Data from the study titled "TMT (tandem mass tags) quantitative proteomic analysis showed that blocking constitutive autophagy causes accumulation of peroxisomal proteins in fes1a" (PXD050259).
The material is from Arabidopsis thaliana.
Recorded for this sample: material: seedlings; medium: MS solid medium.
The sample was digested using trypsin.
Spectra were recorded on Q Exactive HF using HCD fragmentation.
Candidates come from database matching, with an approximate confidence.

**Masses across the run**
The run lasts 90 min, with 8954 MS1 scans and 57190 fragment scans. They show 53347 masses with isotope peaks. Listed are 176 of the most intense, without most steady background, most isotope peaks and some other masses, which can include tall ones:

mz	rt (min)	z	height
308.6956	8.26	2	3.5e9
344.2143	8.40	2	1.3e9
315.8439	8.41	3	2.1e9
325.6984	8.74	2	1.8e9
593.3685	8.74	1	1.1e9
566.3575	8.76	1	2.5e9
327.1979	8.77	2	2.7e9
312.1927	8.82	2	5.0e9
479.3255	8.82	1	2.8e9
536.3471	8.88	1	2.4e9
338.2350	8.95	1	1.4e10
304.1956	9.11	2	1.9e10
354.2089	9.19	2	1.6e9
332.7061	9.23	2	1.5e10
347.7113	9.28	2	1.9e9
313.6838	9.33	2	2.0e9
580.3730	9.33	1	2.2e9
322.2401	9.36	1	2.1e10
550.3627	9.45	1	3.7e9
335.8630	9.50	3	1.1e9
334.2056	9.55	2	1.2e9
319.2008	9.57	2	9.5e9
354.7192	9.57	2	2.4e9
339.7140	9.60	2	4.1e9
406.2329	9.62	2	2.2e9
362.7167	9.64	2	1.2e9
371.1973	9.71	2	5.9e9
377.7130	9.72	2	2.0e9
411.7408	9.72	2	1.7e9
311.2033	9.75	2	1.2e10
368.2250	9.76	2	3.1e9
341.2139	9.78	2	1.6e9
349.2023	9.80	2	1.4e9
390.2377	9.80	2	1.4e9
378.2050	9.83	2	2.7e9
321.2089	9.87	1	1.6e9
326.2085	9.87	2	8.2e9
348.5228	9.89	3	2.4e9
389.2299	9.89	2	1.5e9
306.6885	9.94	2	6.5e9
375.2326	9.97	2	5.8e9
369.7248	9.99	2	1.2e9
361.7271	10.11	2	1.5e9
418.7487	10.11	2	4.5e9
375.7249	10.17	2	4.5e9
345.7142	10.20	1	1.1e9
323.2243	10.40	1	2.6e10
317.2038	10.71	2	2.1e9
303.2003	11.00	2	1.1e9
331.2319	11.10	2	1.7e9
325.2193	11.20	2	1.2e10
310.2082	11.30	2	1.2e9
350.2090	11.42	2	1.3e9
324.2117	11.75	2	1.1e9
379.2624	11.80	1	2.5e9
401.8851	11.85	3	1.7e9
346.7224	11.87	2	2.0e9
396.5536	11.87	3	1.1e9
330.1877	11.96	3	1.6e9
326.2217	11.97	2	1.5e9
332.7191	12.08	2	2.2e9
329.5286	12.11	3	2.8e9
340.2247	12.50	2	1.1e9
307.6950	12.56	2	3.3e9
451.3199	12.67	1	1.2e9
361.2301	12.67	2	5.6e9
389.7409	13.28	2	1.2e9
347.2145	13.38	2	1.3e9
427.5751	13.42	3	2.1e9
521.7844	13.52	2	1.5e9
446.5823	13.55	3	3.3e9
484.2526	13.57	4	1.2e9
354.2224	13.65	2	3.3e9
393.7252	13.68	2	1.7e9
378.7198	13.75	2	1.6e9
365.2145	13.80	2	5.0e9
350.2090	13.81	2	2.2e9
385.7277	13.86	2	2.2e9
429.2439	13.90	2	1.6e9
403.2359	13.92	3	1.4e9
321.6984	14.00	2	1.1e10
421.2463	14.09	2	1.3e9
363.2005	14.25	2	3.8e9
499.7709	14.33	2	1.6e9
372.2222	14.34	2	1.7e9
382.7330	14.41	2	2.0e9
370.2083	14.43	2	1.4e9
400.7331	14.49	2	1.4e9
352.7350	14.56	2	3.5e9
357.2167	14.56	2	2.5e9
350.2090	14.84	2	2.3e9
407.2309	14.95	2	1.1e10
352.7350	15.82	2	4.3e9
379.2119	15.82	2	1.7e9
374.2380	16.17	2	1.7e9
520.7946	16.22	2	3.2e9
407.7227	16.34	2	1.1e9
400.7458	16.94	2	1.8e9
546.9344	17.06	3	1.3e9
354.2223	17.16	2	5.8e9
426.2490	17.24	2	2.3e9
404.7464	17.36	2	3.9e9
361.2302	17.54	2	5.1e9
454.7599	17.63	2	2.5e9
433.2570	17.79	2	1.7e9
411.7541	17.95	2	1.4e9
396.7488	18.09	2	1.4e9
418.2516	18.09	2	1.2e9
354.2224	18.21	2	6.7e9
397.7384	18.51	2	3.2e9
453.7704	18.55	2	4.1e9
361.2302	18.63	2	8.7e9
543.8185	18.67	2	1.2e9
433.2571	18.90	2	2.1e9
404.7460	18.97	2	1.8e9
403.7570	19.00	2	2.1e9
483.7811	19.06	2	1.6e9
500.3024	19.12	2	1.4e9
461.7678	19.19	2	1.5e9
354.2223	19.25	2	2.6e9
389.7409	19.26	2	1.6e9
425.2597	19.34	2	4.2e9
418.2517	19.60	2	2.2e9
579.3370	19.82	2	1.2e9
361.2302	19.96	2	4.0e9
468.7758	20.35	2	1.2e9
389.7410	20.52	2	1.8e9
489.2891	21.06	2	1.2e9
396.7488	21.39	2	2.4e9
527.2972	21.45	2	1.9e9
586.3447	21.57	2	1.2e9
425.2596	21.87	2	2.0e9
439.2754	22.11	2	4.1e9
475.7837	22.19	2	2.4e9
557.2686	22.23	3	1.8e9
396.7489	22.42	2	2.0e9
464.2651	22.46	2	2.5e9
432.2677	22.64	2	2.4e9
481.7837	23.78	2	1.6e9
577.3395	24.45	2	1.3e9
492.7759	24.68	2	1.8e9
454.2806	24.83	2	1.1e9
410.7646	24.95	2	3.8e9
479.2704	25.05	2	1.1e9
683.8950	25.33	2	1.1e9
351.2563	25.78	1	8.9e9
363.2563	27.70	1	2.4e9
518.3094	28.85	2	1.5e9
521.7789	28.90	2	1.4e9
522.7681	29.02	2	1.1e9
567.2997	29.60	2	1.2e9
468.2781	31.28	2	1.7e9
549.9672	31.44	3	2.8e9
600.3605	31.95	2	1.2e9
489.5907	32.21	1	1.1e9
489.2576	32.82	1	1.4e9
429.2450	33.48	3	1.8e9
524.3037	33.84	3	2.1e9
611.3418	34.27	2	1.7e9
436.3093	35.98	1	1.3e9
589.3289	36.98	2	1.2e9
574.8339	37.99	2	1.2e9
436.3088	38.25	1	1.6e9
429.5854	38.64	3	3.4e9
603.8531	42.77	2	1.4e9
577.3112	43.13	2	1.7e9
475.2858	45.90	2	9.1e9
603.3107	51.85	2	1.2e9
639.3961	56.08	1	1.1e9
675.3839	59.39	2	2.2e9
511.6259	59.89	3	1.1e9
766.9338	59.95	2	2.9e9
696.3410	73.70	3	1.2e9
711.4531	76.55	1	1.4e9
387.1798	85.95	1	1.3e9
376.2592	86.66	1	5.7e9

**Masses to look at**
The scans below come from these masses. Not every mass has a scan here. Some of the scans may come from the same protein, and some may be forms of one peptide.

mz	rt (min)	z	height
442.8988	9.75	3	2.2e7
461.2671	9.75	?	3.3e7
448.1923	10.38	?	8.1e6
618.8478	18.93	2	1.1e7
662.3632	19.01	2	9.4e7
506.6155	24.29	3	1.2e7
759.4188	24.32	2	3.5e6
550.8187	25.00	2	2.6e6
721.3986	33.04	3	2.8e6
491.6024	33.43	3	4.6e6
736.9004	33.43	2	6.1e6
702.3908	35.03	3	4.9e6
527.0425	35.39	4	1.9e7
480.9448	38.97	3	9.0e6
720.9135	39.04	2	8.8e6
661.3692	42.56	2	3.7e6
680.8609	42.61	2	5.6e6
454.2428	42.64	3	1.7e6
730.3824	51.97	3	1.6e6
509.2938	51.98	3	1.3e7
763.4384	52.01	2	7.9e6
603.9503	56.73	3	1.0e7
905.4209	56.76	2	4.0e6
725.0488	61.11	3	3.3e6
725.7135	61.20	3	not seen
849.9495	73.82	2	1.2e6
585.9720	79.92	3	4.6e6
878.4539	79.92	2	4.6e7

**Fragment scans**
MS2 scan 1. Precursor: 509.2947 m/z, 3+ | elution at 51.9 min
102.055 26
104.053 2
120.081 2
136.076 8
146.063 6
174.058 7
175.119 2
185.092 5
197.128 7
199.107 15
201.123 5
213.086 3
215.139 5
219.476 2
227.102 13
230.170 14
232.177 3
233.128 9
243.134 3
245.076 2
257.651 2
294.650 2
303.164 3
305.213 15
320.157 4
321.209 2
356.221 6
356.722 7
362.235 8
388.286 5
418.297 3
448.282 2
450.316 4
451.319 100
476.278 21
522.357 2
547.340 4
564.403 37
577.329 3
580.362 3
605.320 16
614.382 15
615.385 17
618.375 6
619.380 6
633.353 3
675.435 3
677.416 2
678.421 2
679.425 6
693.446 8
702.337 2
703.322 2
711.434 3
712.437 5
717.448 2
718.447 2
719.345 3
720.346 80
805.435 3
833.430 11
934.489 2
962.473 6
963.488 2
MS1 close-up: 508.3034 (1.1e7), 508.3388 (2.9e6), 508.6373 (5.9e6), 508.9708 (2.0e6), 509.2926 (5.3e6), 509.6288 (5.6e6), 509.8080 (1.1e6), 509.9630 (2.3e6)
Match: [TMTpro]-GNEDLELK[TMTpro]
Reliability: 99%
Close rivals: -
Fragment matches:
102.055,imm. E
215.139,int(LE-CO)
243.134,int(LE)
245.076,int(ED)
305.213,tag ion
362.235,b1
448.282,a2
451.319,y1
476.278,b2
564.403,y2
577.329,a3
605.320,b3
675.435,y3-H2O
693.446,y3
702.337,b4-H2O
703.322,b4-NH3
720.346,b4
805.435,a5
833.430,b5
962.473,b6

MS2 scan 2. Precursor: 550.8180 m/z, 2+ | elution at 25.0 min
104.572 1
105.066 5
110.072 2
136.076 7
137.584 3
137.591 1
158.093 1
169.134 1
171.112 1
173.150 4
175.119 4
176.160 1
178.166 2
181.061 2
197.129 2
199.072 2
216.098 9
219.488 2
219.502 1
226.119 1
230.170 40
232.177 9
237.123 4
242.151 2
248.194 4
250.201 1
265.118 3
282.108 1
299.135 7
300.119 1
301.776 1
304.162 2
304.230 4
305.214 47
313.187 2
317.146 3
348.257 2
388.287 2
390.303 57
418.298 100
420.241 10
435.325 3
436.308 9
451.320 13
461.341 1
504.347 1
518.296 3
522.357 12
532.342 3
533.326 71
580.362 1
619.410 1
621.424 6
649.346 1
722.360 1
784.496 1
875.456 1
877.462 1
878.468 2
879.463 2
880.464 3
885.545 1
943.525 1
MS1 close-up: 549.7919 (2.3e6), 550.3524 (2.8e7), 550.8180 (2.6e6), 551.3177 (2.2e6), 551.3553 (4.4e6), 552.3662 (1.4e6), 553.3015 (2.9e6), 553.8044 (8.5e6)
Match: SQTYVAK[TMTpro]
Reliability: 75%
Close rivals: -
Fragment matches:
136.076,imm. Y
199.072,b2-NH3
216.098,b2
299.135,b3-H2O
300.119,b3-NH3
305.214,tag ion
317.146,b3
451.320,y1
504.347,y2-H2O
522.357,y2
621.424,y3
784.496,y4
885.545,y5

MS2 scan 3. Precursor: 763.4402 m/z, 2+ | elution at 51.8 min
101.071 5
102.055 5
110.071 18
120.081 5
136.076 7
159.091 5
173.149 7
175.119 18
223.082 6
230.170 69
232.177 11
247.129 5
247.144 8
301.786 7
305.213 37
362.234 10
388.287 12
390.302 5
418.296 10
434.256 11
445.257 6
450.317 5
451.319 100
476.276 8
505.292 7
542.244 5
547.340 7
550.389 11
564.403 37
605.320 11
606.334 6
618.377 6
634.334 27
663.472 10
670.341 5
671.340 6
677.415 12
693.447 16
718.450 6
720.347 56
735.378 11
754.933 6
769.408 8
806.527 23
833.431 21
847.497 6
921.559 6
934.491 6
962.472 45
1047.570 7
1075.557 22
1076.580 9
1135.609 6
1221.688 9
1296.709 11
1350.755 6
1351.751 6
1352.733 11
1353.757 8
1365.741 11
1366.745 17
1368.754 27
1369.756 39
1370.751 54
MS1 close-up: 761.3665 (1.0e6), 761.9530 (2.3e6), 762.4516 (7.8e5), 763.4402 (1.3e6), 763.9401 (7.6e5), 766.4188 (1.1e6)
Same neutral mass as scan 1, at another charge and at about the same time. The peaks in common include that scan's b2, b3, b4, b5, b6, y1, y2 and y3.
Match: [TMTpro]-GNEDLELK[TMTpro]
Reliability: 99%
Close rivals: -
Fragment matches:
102.055,imm. E
305.213,tag ion
362.234,b1
451.319,y1
476.276,b2
564.403,y2
605.320,b3
693.447,y3
720.347,b4
806.527,y4
833.431,b5
921.559,y5
962.472,b6
1075.557,b7

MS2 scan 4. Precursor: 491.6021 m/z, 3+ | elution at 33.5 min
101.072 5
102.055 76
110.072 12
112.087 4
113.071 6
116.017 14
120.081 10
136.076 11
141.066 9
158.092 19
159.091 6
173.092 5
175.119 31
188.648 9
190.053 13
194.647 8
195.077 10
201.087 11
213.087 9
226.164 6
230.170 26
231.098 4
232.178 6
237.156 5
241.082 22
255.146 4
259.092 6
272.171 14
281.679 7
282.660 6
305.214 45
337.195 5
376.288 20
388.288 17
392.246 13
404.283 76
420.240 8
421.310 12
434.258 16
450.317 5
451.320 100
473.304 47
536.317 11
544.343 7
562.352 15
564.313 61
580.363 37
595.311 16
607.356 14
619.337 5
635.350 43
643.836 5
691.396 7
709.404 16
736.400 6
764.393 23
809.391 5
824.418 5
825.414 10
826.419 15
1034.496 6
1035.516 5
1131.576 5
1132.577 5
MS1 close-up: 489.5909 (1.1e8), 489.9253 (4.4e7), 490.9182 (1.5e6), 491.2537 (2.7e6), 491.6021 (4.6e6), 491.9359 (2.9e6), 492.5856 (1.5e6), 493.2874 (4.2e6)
Match: [TMTpro]-VC[Carbamidomethyl]AEEEK[TMTpro]
Reliability: 99%
Close rivals: -
Fragment matches:
102.055,imm. E
173.092,int(AE-CO)
201.087,int(AE)
226.164,y1²⁺
231.098,int(EE-CO)
241.082,int(EE-H2O)
259.092,int(EE)
281.679,y2-H2O²⁺
305.214,tag ion
376.288,a1
404.283,b1
451.320,y1
536.317,a2
562.352,y2-H2O
564.313,b2
580.363,y2
607.356,a3
635.350,b3
691.396,y3-H2O
709.404,y3
736.400,a4
764.393,b4

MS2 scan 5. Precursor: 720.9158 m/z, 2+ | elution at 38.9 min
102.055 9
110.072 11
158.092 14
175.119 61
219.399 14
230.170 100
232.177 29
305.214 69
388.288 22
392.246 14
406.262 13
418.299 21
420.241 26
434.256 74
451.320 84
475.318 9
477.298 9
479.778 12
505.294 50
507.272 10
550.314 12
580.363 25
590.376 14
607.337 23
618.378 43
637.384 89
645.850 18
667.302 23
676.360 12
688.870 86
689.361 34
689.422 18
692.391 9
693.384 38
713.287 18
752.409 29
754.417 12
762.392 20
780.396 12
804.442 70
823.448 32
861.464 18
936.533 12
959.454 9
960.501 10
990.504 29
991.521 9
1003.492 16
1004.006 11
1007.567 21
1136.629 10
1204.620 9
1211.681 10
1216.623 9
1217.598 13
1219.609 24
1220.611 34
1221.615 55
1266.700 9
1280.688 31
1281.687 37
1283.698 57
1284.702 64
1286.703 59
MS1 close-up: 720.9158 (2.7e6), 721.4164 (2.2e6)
Match: [TMTpro]-EALADGEK[TMTpro]
Reliability: 99%
Close rivals: -
Fragment matches:
102.055,imm. E
305.214,tag ion
406.262,a1
434.256,b1
451.320,y1
477.298,a2
505.294,b2
580.363,y2
618.378,b3
637.384,y3
689.422,b4
752.409,y4
804.442,b5
823.448,y5
861.464,b6
936.533,y6
990.504,b7
1007.567,y7

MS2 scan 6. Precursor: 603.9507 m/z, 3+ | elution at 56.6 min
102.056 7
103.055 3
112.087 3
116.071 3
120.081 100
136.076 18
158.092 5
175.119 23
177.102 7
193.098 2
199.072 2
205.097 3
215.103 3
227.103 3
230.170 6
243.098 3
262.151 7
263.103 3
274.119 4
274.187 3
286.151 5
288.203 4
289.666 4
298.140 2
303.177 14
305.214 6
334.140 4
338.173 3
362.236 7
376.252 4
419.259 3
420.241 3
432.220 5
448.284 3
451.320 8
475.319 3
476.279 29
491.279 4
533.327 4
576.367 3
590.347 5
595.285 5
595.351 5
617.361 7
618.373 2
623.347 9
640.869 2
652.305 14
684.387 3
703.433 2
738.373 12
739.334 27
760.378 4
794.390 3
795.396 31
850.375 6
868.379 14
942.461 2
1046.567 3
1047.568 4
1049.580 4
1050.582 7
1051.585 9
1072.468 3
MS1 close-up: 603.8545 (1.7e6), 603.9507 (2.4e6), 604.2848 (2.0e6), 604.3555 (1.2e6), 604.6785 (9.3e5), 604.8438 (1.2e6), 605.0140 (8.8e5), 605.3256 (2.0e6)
Match: [TMTpro]-GNFDGFESGYEQR
Reliability: 99%
Close rivals: -
Fragment matches:
102.056,imm. E
112.087,imm. R-NH3
120.081,imm. F
136.076,imm. Y
158.092,y1-NH3
175.119,y1
177.102,int(GF-CO)
205.097,int(GF)
263.103,int(FD)
286.151,y2-NH3
303.177,y2
305.214,tag ion
334.140,int(GFE)
362.236,b1
432.220,y3
448.284,a2
476.279,b2
595.285,y4
595.351,a3
623.347,b3
652.305,y5
738.373,b4
739.334,y6
795.396,b5
850.375,y7-H2O
868.379,y7
942.461,b6
1072.468,y9

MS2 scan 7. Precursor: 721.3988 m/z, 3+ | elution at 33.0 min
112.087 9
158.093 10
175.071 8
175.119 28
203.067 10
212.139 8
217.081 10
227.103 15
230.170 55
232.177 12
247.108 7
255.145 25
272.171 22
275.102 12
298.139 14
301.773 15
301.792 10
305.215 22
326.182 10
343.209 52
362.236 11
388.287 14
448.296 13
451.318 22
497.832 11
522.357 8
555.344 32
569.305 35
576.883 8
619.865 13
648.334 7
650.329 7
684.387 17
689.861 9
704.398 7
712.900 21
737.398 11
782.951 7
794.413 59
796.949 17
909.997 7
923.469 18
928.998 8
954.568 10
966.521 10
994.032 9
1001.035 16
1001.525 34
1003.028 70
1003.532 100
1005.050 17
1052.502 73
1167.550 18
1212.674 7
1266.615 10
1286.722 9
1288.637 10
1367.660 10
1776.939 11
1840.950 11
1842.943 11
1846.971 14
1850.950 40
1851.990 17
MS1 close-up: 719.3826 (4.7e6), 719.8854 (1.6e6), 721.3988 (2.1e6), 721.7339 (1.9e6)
Match: [TMTpro]-GK[TMTpro]TVDEEGPAPEAPR as its M+1 isotope
Reliability: 99%
Close rivals: -
Fragment matches:
112.087,imm. R-NH3
158.093,y1-NH3
175.119,y1
227.103,int(PE)
255.145,y2-NH3
272.171,y2
298.139,int(APE)
305.215,tag ion
326.182,y3-NH3
343.209,y3
362.236,b1
448.296,b3²⁺
497.832,b4²⁺
555.344,b5²⁺
569.305,y5
619.865,b6²⁺
684.387,b7²⁺
704.398,b8-NH3²⁺
712.900,b8²⁺
737.398,y7
794.413,y8
796.949,b10²⁺
909.997,b12²⁺
923.469,y9
994.032,b14²⁺
1052.502,y10
1167.550,y11
1266.615,y12
1367.660,y13

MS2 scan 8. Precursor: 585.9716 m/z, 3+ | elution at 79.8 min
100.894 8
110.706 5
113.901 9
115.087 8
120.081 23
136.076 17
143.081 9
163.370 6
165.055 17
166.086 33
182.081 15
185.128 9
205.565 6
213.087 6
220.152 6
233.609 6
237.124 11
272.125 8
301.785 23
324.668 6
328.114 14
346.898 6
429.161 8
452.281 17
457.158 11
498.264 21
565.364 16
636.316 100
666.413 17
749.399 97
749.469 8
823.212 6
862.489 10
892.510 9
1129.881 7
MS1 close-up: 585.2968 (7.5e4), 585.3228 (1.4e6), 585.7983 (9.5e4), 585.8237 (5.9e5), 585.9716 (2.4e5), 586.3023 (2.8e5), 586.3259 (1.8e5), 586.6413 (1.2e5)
Match: [TMTpro]-FLTPEIPDDEIY
Reliability: 90%
Close rivals: -
Fragment matches:
120.081,imm. F
136.076,imm. Y
182.081,y1
452.281,b1
565.364,b2
666.413,b3
892.510,b5

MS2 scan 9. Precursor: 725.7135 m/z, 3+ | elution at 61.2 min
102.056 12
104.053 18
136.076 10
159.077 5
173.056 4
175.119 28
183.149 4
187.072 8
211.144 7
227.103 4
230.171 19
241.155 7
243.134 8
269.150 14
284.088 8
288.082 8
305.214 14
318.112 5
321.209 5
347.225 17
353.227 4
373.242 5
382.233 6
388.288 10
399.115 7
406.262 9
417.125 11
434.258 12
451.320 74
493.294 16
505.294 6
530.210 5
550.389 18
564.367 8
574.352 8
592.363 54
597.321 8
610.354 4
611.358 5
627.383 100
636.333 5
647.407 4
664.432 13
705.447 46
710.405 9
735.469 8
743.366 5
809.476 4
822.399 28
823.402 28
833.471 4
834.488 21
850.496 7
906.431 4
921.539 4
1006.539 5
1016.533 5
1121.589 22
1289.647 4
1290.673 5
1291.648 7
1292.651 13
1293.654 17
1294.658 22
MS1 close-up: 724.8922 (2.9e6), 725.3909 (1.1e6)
Match: [TMTpro]-TSVLEGDDMADANVK[TMTpro] as its M+2 isotope
Reliability: 99%
Close rivals: -
Fragment matches:
102.056,imm. E
104.053,imm. M
288.082,int(GDD)
305.214,tag ion
318.112,int(DMA)
406.262,b1
417.125,int(EGDD)
451.320,y1
493.294,b2
550.389,y2
564.367,a3
574.352,b3-H2O
592.363,b3
647.407,y3-NH3
664.432,y3
705.447,b4
735.469,y4
833.471,y5-NH3
834.488,b5
850.496,y5
921.539,y6
1006.539,b7

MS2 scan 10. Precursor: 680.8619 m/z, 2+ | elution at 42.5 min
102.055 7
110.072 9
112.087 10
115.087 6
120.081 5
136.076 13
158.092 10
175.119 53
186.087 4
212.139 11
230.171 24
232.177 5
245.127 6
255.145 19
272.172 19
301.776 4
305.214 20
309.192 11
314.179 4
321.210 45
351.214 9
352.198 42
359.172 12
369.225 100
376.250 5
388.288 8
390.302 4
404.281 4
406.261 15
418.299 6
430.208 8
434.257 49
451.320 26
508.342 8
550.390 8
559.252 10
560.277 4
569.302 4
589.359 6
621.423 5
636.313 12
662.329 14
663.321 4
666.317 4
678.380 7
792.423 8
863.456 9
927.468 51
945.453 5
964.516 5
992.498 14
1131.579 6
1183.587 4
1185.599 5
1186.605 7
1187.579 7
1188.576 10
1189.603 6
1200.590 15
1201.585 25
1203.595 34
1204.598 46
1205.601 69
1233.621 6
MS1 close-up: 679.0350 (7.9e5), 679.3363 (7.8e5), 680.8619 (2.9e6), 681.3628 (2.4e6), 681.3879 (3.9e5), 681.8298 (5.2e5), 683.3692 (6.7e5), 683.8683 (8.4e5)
Match: [TMTpro]-EPFNAEPPR
Reliability: 99%
Close rivals: -
Fragment matches:
102.055,imm. E
112.087,imm. R-NH3
120.081,imm. F
158.092,y1-NH3
175.119,y1
186.087,int(NA)
245.127,int(PF)
255.145,y2-NH3
272.172,y2
305.214,tag ion
351.214,y3-H2O
352.198,y3-NH3
359.172,int(PFN)
369.225,y3
406.261,a1
430.208,int(PFNA)
434.257,b1
559.252,int(PFNAE)
569.302,y5
666.317,y6-NH3
678.380,b3
792.423,b4
863.456,b5
927.468,y8
992.498,b6
1186.605,b8

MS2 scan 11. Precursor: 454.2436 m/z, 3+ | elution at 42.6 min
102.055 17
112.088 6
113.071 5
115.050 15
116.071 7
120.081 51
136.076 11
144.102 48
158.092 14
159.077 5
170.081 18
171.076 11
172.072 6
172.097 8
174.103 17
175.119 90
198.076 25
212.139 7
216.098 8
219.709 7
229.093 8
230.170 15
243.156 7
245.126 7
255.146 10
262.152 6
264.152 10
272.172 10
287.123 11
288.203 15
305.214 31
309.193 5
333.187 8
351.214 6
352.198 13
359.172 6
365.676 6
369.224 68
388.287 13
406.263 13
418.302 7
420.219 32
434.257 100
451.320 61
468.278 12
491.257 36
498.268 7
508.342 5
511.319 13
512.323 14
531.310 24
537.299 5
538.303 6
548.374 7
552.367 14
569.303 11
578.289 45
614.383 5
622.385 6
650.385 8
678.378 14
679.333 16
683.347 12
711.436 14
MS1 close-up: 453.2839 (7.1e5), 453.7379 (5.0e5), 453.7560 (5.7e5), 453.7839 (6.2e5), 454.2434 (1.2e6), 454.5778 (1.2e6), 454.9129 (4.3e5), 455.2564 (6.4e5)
Same neutral mass as scan 10, in a different charge state and at about the same time. Recurring here: that scan's b1, b3, y1, y2, y3 and y5.
Match: [TMTpro]-EPFNAEPPR
Reliability: 99%
Close rivals: -
Fragment matches:
102.055,imm. E
112.088,imm. R-NH3
120.081,imm. F
158.092,y1-NH3
175.119,y1
255.146,y2-NH3
272.172,y2
305.214,tag ion
351.214,y3-H2O
352.198,y3-NH3
359.172,int(PFN)
369.224,y3
406.263,a1
434.257,b1
498.268,y4
531.310,b2
569.303,y5
650.385,a3
678.378,b3
683.347,y6

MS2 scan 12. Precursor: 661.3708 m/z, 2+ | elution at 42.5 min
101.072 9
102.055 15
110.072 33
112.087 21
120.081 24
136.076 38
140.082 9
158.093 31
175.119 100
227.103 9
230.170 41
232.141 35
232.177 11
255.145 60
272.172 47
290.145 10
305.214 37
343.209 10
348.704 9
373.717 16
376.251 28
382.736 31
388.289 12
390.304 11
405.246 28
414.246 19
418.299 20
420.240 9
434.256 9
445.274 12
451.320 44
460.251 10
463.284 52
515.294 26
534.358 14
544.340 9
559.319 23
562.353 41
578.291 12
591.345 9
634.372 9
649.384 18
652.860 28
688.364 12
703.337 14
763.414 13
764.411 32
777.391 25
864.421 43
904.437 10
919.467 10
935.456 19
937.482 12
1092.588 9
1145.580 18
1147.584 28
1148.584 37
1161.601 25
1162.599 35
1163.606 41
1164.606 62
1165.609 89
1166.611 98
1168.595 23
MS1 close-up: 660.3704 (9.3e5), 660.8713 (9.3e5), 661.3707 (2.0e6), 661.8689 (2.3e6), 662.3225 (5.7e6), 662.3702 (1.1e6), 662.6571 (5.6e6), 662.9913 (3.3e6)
Match: [TMTpro]-LSEESSIPR
Reliability: 85%
Close rivals: -
Fragment matches:
102.055,imm. E
112.087,imm. R-NH3
158.093,y1-NH3
175.119,y1
255.145,y2-NH3
272.172,y2
305.214,tag ion
390.304,a1
418.299,b1
559.319,y5
634.372,b3
652.860,precursor-NH3²⁺
688.364,y6
763.414,b4
904.437,y8
919.467,b6-H2O
937.482,b6

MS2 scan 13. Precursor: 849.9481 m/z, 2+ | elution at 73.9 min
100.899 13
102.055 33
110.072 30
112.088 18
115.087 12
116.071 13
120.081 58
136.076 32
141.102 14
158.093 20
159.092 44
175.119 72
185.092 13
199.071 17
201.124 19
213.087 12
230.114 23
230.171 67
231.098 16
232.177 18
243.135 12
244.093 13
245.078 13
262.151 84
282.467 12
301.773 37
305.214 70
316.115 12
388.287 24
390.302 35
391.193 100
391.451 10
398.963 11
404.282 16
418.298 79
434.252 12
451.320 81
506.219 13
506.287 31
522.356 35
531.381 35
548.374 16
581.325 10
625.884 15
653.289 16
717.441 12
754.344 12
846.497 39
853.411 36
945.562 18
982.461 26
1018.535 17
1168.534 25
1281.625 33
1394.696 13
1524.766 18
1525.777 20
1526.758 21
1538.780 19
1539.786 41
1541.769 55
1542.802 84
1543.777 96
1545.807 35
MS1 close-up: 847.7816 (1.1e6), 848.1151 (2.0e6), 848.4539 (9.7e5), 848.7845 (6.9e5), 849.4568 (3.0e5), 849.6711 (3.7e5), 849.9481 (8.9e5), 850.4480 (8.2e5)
Match: [TMTpro]-LLGEEVTFDESR
Reliability: 99%
Close rivals: -
Fragment matches:
102.055,imm. E
112.088,imm. R-NH3
120.081,imm. F
158.093,y1-NH3
175.119,y1
262.151,y2
305.214,tag ion
316.115,int(GEE)
390.302,a1
391.193,y3
418.298,b1
506.219,y4
531.381,b2
653.289,y5
717.441,b4
754.344,y6
846.497,b5
853.411,y7
945.562,b6
982.461,y8
1168.534,y10
1524.766,b11
1525.777,b11+i

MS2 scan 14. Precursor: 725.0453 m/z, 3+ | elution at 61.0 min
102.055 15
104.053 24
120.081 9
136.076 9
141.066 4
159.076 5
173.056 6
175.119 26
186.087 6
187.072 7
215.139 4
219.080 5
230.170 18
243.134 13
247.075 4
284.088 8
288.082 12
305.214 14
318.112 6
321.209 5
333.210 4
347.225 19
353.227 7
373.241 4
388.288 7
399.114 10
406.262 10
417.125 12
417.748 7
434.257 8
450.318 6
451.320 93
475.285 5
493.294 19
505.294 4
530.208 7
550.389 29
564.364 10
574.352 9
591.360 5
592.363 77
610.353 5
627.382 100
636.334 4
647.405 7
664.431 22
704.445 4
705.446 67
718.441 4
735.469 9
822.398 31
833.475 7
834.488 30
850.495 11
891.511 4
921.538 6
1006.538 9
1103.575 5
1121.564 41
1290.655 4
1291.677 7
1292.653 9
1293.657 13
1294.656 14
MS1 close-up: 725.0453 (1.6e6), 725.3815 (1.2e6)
Match: [TMTpro]-TSVLEGDDMADANVK[TMTpro]
Reliability: 99%
Close rivals: -
Fragment matches:
102.055,imm. E
104.053,imm. M
159.076,int(EG-CO)
173.056,int(GD)
186.087,int(AN)
187.072,int(EG)
215.139,int(LE-CO)
219.080,int(DM-CO)
243.134,int(LE)
247.075,int(DM)
288.082,int(GDD)
305.214,tag ion
318.112,int(DMA)
406.262,b1
417.125,int(EGDD)
451.320,y1
475.285,b2-H2O
493.294,b2
550.389,y2
564.364,a3
574.352,b3-H2O
592.363,b3
647.405,y3-NH3
664.431,y3
705.446,b4
718.441,y4-NH3
735.469,y4
833.475,y5-NH3
834.488,b5
850.495,y5
891.511,b6
921.538,y6
1006.538,b7
1121.564,b8

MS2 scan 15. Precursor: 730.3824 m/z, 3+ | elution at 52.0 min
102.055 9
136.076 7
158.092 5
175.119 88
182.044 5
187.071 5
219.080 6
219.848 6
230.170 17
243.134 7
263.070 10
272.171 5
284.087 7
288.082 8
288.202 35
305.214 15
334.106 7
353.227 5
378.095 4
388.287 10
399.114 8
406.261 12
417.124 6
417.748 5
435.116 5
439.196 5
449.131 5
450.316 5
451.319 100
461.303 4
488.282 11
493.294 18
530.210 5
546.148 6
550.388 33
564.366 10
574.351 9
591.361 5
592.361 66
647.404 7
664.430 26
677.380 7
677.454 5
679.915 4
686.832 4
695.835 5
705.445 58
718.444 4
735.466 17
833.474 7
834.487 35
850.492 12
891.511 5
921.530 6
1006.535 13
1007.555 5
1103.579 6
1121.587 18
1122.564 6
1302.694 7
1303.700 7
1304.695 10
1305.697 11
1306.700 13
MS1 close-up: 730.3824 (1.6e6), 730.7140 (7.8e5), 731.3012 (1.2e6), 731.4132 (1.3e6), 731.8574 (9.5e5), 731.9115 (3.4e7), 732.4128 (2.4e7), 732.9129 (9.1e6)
Relative to scan 14, this peptide measures about 16.01 Da heavier. Shared peaks include scan 14's b6, b7, y1, y2, y3, y4, y5 and y6.
Match: [TMTpro]-TSVLEGDDM[Oxidation]ADANVK[TMTpro]
Reliability: 99%
Close rivals: -
Fragment matches:
102.055,imm. E
187.071,int(EG)
219.080,int(M[Oxidation]A)
243.134,int(LE)
263.070,int(DM[Oxidation])
288.082,int(GDD)
305.214,tag ion
334.106,int(DM[Oxidation]A)
378.095,int(DDM[Oxidation])
406.261,b1
417.124,int(EGDD)
435.116,int(GDDM[Oxidation])
449.131,int(DDM[Oxidation]A)
451.319,y1
493.294,b2
550.388,y2
564.366,a3
574.351,b3-H2O
592.361,b3
647.404,y3-NH3
664.430,y3
677.454,a4
705.445,b4
718.444,y4-NH3
735.466,y4
833.474,y5-NH3
834.487,b5
850.492,y5
891.511,b6
921.530,y6
1006.535,b7

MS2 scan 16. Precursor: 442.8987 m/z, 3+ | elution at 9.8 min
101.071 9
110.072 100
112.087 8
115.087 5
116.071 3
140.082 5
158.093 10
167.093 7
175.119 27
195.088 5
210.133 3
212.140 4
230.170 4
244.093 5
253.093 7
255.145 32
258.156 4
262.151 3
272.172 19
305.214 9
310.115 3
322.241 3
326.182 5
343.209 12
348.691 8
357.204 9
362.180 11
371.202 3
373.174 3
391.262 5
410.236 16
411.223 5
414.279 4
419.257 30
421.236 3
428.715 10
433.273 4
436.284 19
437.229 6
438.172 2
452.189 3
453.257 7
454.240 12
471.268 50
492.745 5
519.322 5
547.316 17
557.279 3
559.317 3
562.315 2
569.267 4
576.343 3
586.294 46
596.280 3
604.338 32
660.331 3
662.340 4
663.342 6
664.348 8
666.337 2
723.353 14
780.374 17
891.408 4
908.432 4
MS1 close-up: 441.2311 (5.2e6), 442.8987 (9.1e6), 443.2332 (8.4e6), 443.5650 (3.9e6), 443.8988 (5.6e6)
Match: [TMTpro]-NQGHDQAPR
Reliability: 99%
Close rivals: -
Fragment matches:
101.071,imm. Q
110.072,imm. H
112.087,imm. R-NH3
158.093,y1-NH3
167.093,int(GH-CO)
175.119,y1
195.088,int(GH)
244.093,int(DQ)
253.093,int(HD)
255.145,y2-NH3
272.172,y2
305.214,tag ion
310.115,int(GHD)
326.182,y3-NH3
343.209,y3
362.180,y6²⁺
371.202,b4²⁺
391.262,a1
419.257,b1
428.715,b5²⁺
438.172,int(QGHD)
452.189,int(HDQA)
453.257,y4-H2O
454.240,y4-NH3
471.268,y4
492.745,b6²⁺
519.322,a2
547.316,b2
569.267,y5-NH3
576.343,a3
586.294,y5
604.338,b3
723.353,y6
780.374,y7
891.408,y8-NH3
908.432,y8

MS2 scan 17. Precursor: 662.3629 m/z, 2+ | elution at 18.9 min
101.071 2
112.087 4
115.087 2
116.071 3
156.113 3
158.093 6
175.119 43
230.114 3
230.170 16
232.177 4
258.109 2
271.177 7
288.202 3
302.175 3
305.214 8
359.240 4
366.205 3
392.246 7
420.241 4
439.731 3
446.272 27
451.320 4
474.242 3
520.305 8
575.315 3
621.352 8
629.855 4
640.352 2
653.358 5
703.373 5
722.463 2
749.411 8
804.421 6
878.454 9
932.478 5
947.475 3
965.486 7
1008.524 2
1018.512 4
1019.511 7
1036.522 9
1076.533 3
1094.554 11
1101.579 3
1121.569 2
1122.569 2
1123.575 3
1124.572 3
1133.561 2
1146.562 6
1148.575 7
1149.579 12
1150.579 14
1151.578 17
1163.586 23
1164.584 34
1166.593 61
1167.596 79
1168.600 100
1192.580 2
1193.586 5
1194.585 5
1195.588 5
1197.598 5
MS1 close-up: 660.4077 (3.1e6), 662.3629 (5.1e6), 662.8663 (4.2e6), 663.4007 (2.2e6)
Match: [TMTpro]-SQTQESAIR
Reliability: 99%
Close rivals: -
Fragment matches:
101.071,imm. Q
112.087,imm. R-NH3
158.093,y1-NH3
175.119,y1
271.177,y2-NH3
288.202,y2
305.214,tag ion
359.240,y3
392.246,b1
446.272,y4
520.305,b2
575.315,y5
621.352,b3
653.358,precursor-H2O²⁺
703.373,y6
749.411,b4
804.421,y7
878.454,b5
932.478,y8
947.475,b6-H2O
965.486,b6
1008.524,a7
1018.512,b7-H2O
1036.522,b7

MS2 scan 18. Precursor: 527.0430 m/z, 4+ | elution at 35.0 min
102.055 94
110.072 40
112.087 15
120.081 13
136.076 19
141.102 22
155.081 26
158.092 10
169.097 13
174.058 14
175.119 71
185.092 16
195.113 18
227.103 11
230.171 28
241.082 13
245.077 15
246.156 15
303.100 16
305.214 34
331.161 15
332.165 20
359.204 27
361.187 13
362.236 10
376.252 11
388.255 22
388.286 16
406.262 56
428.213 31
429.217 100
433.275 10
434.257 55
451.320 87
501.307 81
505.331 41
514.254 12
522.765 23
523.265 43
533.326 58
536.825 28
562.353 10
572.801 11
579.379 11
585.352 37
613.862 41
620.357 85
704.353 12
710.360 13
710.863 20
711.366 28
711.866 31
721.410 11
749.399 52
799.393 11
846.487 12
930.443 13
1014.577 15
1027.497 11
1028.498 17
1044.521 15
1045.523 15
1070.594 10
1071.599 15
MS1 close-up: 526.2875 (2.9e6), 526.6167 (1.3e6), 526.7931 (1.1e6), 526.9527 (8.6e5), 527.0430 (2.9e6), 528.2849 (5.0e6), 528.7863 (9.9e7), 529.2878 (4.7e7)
Match: [TMTpro]-TVDEEGPAPEAPRK[TMTpro] as its M+1 isotope
Reliability: 99%
Close rivals: -
Fragment matches:
102.055,imm. E
112.087,imm. R-NH3
305.214,tag ion
388.255,y4²⁺
406.262,b1
451.320,y1
501.307,y6²⁺
505.331,b2
536.825,y7²⁺
585.352,y8²⁺
613.862,y9²⁺
620.357,b3
721.410,a4
749.399,b4

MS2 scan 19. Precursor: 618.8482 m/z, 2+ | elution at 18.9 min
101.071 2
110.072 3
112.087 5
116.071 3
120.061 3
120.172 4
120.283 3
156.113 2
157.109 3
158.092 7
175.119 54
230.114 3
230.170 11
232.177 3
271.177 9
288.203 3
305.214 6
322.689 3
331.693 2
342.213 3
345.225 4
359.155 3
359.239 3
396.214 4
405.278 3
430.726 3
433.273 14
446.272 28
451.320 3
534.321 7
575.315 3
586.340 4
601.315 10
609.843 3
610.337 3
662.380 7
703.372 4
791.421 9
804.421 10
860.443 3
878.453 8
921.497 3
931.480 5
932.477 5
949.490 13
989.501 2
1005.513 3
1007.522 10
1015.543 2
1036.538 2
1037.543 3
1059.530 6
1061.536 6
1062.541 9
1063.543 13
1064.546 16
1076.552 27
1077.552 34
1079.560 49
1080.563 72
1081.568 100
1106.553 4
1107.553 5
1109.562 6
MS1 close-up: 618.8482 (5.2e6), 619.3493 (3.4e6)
Relative to scan 17, this peptide measures about 87.03 Da lighter. Recurring here: that scan's y1, y2, y3, y4, y5, y6 and y7. Moved by the same mass: scan 17's b2 to 433.273 (b1 here), b3 to 534.321 (b2 here), b4 to 662.380 (b3 here), b5 to 791.421 (b4 here), b6 to 878.453 (b5 here).
Match: [TMTpro]-QTQESAIR
Reliability: 99%
Close rivals: -
Fragment matches:
101.071,imm. Q
112.087,imm. R-NH3
157.109,y1-H2O
158.092,y1-NH3
175.119,y1
271.177,y2-NH3
288.203,y2
305.214,tag ion
342.213,y3-NH3
359.155,int(TQE)
359.239,y3
405.278,a1
433.273,b1
446.272,y4
534.321,b2
575.315,y5
609.843,precursor-H2O²⁺
610.337,precursor-NH3²⁺
662.380,b3
703.372,y6
791.421,b4
804.421,y7
860.443,b5-H2O
878.453,b5
921.497,a6
931.480,b6-H2O
932.477,b6-H2O+i
949.490,b6

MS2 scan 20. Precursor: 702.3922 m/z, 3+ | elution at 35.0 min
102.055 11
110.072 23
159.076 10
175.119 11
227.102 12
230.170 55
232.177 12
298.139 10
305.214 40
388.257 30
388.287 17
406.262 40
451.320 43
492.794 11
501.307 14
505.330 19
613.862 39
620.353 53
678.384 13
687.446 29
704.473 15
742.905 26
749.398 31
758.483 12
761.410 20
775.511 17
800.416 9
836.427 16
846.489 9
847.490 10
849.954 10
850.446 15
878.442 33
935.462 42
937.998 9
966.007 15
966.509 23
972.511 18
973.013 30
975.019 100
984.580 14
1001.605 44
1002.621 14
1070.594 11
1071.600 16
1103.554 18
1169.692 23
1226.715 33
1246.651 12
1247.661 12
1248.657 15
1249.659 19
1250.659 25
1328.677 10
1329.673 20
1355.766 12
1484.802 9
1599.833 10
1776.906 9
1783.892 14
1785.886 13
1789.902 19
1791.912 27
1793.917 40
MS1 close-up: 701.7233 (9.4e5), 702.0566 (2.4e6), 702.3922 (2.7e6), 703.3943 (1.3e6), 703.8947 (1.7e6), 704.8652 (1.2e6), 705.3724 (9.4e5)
Match: [TMTpro]-TVDEEGPAPEAPRK[TMTpro] as its M+1 isotope
Reliability: 99%
Close rivals: -
Fragment matches:
102.055,imm. E
227.102,int(PE)
298.139,int(APE)
305.214,tag ion
388.257,y4²⁺
406.262,b1
451.320,y1
492.794,y6-NH3²⁺
501.307,y6²⁺
505.330,b2
613.862,y9²⁺
620.353,b3
678.384,y10²⁺
687.446,y3-NH3
704.473,y3
742.905,y11²⁺
749.398,b4
758.483,y4-NH3
775.511,y4
800.416,y12²⁺
849.954,y13²⁺
850.446,a5
878.442,b5
935.462,b6
984.580,y6-NH3
1001.605,y6
1103.554,b8
1169.692,y8
1226.715,y9
1355.766,y10
1484.802,y11
1599.833,y12

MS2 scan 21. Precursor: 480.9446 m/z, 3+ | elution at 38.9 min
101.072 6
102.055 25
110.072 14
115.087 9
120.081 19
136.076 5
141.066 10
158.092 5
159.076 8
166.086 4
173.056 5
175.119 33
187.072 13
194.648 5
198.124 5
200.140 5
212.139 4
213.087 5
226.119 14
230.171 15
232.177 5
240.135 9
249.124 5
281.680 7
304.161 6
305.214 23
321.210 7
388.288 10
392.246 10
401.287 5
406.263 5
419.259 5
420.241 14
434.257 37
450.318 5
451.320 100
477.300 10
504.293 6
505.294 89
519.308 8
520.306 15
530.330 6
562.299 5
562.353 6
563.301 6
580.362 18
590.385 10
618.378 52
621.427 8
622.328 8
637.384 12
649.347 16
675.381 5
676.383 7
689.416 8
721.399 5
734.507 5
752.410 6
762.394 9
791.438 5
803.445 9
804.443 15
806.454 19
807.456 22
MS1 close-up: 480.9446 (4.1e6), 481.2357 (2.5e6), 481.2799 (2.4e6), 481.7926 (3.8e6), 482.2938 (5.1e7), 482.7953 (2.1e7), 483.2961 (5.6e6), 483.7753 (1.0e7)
The same neutral mass as scan 5, in a different charge state and at about the same time. The peaks in common include that scan's b2, b3, b4, b5, y1, y2, y3 and y4.
Match: [TMTpro]-EALADGEK[TMTpro]
Reliability: 99%
Close rivals: -
Fragment matches:
102.055,imm. E
159.076,int(AD-CO)
173.056,int(DG)
187.072,int(AD)
281.680,y2-H2O²⁺
305.214,tag ion
406.263,a1
434.257,b1
451.320,y1
477.300,a2
504.293,y7²⁺
505.294,b2
562.353,y2-H2O
580.362,y2
590.385,a3
618.378,b3
637.384,y3
689.416,b4
752.410,y4
804.443,b5

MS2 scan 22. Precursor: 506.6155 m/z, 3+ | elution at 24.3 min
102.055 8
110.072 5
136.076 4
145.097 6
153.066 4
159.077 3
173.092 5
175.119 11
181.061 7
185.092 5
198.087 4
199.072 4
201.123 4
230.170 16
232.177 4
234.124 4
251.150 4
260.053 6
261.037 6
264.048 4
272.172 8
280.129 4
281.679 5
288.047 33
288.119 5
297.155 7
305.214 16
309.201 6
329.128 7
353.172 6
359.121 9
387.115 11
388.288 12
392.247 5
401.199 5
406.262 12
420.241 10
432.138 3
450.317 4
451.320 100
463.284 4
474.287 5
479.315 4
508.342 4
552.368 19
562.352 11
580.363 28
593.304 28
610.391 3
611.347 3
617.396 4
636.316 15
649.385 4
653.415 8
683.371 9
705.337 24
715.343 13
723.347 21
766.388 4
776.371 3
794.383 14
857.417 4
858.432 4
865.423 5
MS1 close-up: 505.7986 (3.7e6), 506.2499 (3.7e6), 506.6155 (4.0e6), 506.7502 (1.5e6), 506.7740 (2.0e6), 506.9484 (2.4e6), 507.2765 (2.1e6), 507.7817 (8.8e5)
Match: [TMTpro]-SDESAATTK[TMTpro]
Reliability: 98%
Close rivals: -
Fragment matches:
102.055,imm. E
288.119,int(ESA)
305.214,tag ion
392.247,b1
451.320,y1
552.368,y2
636.316,b3
653.415,y3
705.337,b4-H2O
723.347,b4
766.388,a5
776.371,b5-H2O
794.383,b5
865.423,b6

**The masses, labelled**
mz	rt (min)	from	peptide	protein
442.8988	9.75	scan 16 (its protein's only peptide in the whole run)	[TMTpro]-NQGHDQAPR	CML12 (rests on one peptide)
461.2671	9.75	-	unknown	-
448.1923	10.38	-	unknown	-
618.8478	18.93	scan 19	[TMTpro]-QTQESAIR	CLPP4
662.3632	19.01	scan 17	[TMTpro]-SQTQESAIR	CLPP4
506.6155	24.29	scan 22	[TMTpro]-SDESAATTK[TMTpro]	ABCF4
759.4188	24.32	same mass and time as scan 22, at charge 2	[TMTpro]-SDESAATTK[TMTpro]	ABCF4
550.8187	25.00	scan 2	SQTYVAK[TMTpro] (uncertain)	Amine oxidase domain-containing protein (A0A654FBA2), if the peptide is right
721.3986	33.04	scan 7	[TMTpro]-GK[TMTpro]TVDEEGPAPEAPR as its M+1 isotope	ABCF4
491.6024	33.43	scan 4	[TMTpro]-VC[Carbamidomethyl]AEEEK[TMTpro]	ABCF4
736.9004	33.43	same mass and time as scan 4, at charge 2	[TMTpro]-VC[Carbamidomethyl]AEEEK[TMTpro]	ABCF4
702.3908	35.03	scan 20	[TMTpro]-TVDEEGPAPEAPRK[TMTpro] as its M+1 isotope	ABCF4
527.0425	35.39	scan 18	[TMTpro]-TVDEEGPAPEAPRK[TMTpro] as its M+1 isotope	ABCF4
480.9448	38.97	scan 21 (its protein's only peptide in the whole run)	[TMTpro]-EALADGEK[TMTpro]	COR15A (or a close relative) (rests on one peptide)
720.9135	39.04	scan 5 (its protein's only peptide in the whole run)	[TMTpro]-EALADGEK[TMTpro]	COR15A (or a close relative) (rests on one peptide)
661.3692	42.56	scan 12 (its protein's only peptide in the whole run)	[TMTpro]-LSEESSIPR	Metal-dependent protein hydrolase (A0A654FE90) (rests on one peptide)
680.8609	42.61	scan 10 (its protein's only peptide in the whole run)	[TMTpro]-EPFNAEPPR	SOX (rests on one peptide)
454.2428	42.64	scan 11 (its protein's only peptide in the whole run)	[TMTpro]-EPFNAEPPR	SOX (rests on one peptide)
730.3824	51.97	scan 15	[TMTpro]-TSVLEGDDM[Oxidation]ADANVK[TMTpro]	ABCF4
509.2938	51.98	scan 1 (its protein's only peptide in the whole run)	[TMTpro]-GNEDLELK[TMTpro]	DEGP8 (rests on one peptide)
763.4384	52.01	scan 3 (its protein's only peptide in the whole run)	[TMTpro]-GNEDLELK[TMTpro]	DEGP8 (rests on one peptide)
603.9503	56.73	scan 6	[TMTpro]-GNFDGFESGYEQR	ABCF4
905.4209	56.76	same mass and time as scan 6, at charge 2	[TMTpro]-GNFDGFESGYEQR	ABCF4
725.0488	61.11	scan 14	[TMTpro]-TSVLEGDDMADANVK[TMTpro]	ABCF4
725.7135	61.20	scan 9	[TMTpro]-TSVLEGDDMADANVK[TMTpro] as its M+2 isotope	ABCF4
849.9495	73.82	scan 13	[TMTpro]-LLGEEVTFDESR	Amine oxidase domain-containing protein (A0A654FBA2)
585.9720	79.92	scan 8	[TMTpro]-FLTPEIPDDEIY	CLPP4
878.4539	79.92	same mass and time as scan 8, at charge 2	[TMTpro]-FLTPEIPDDEIY	CLPP4

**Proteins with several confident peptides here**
- Scans 4, 6, 7, 9, 14, 15, 18, 20 and 22: 6 peptides of ABC transporter F family member 4 (ABCF4, Q9M1H3). These scans cover residues 6-14, 147-161, 399-411, 460-475 and 682-688 of its 723 residues.
- Scans 8, 17 and 19: 3 peptides of ATP-dependent Clp protease proteolytic subunit 4, chloroplastic (CLPP4, Q94B60). These scans cover residues 66-74 and 281-292 of its 292 residues.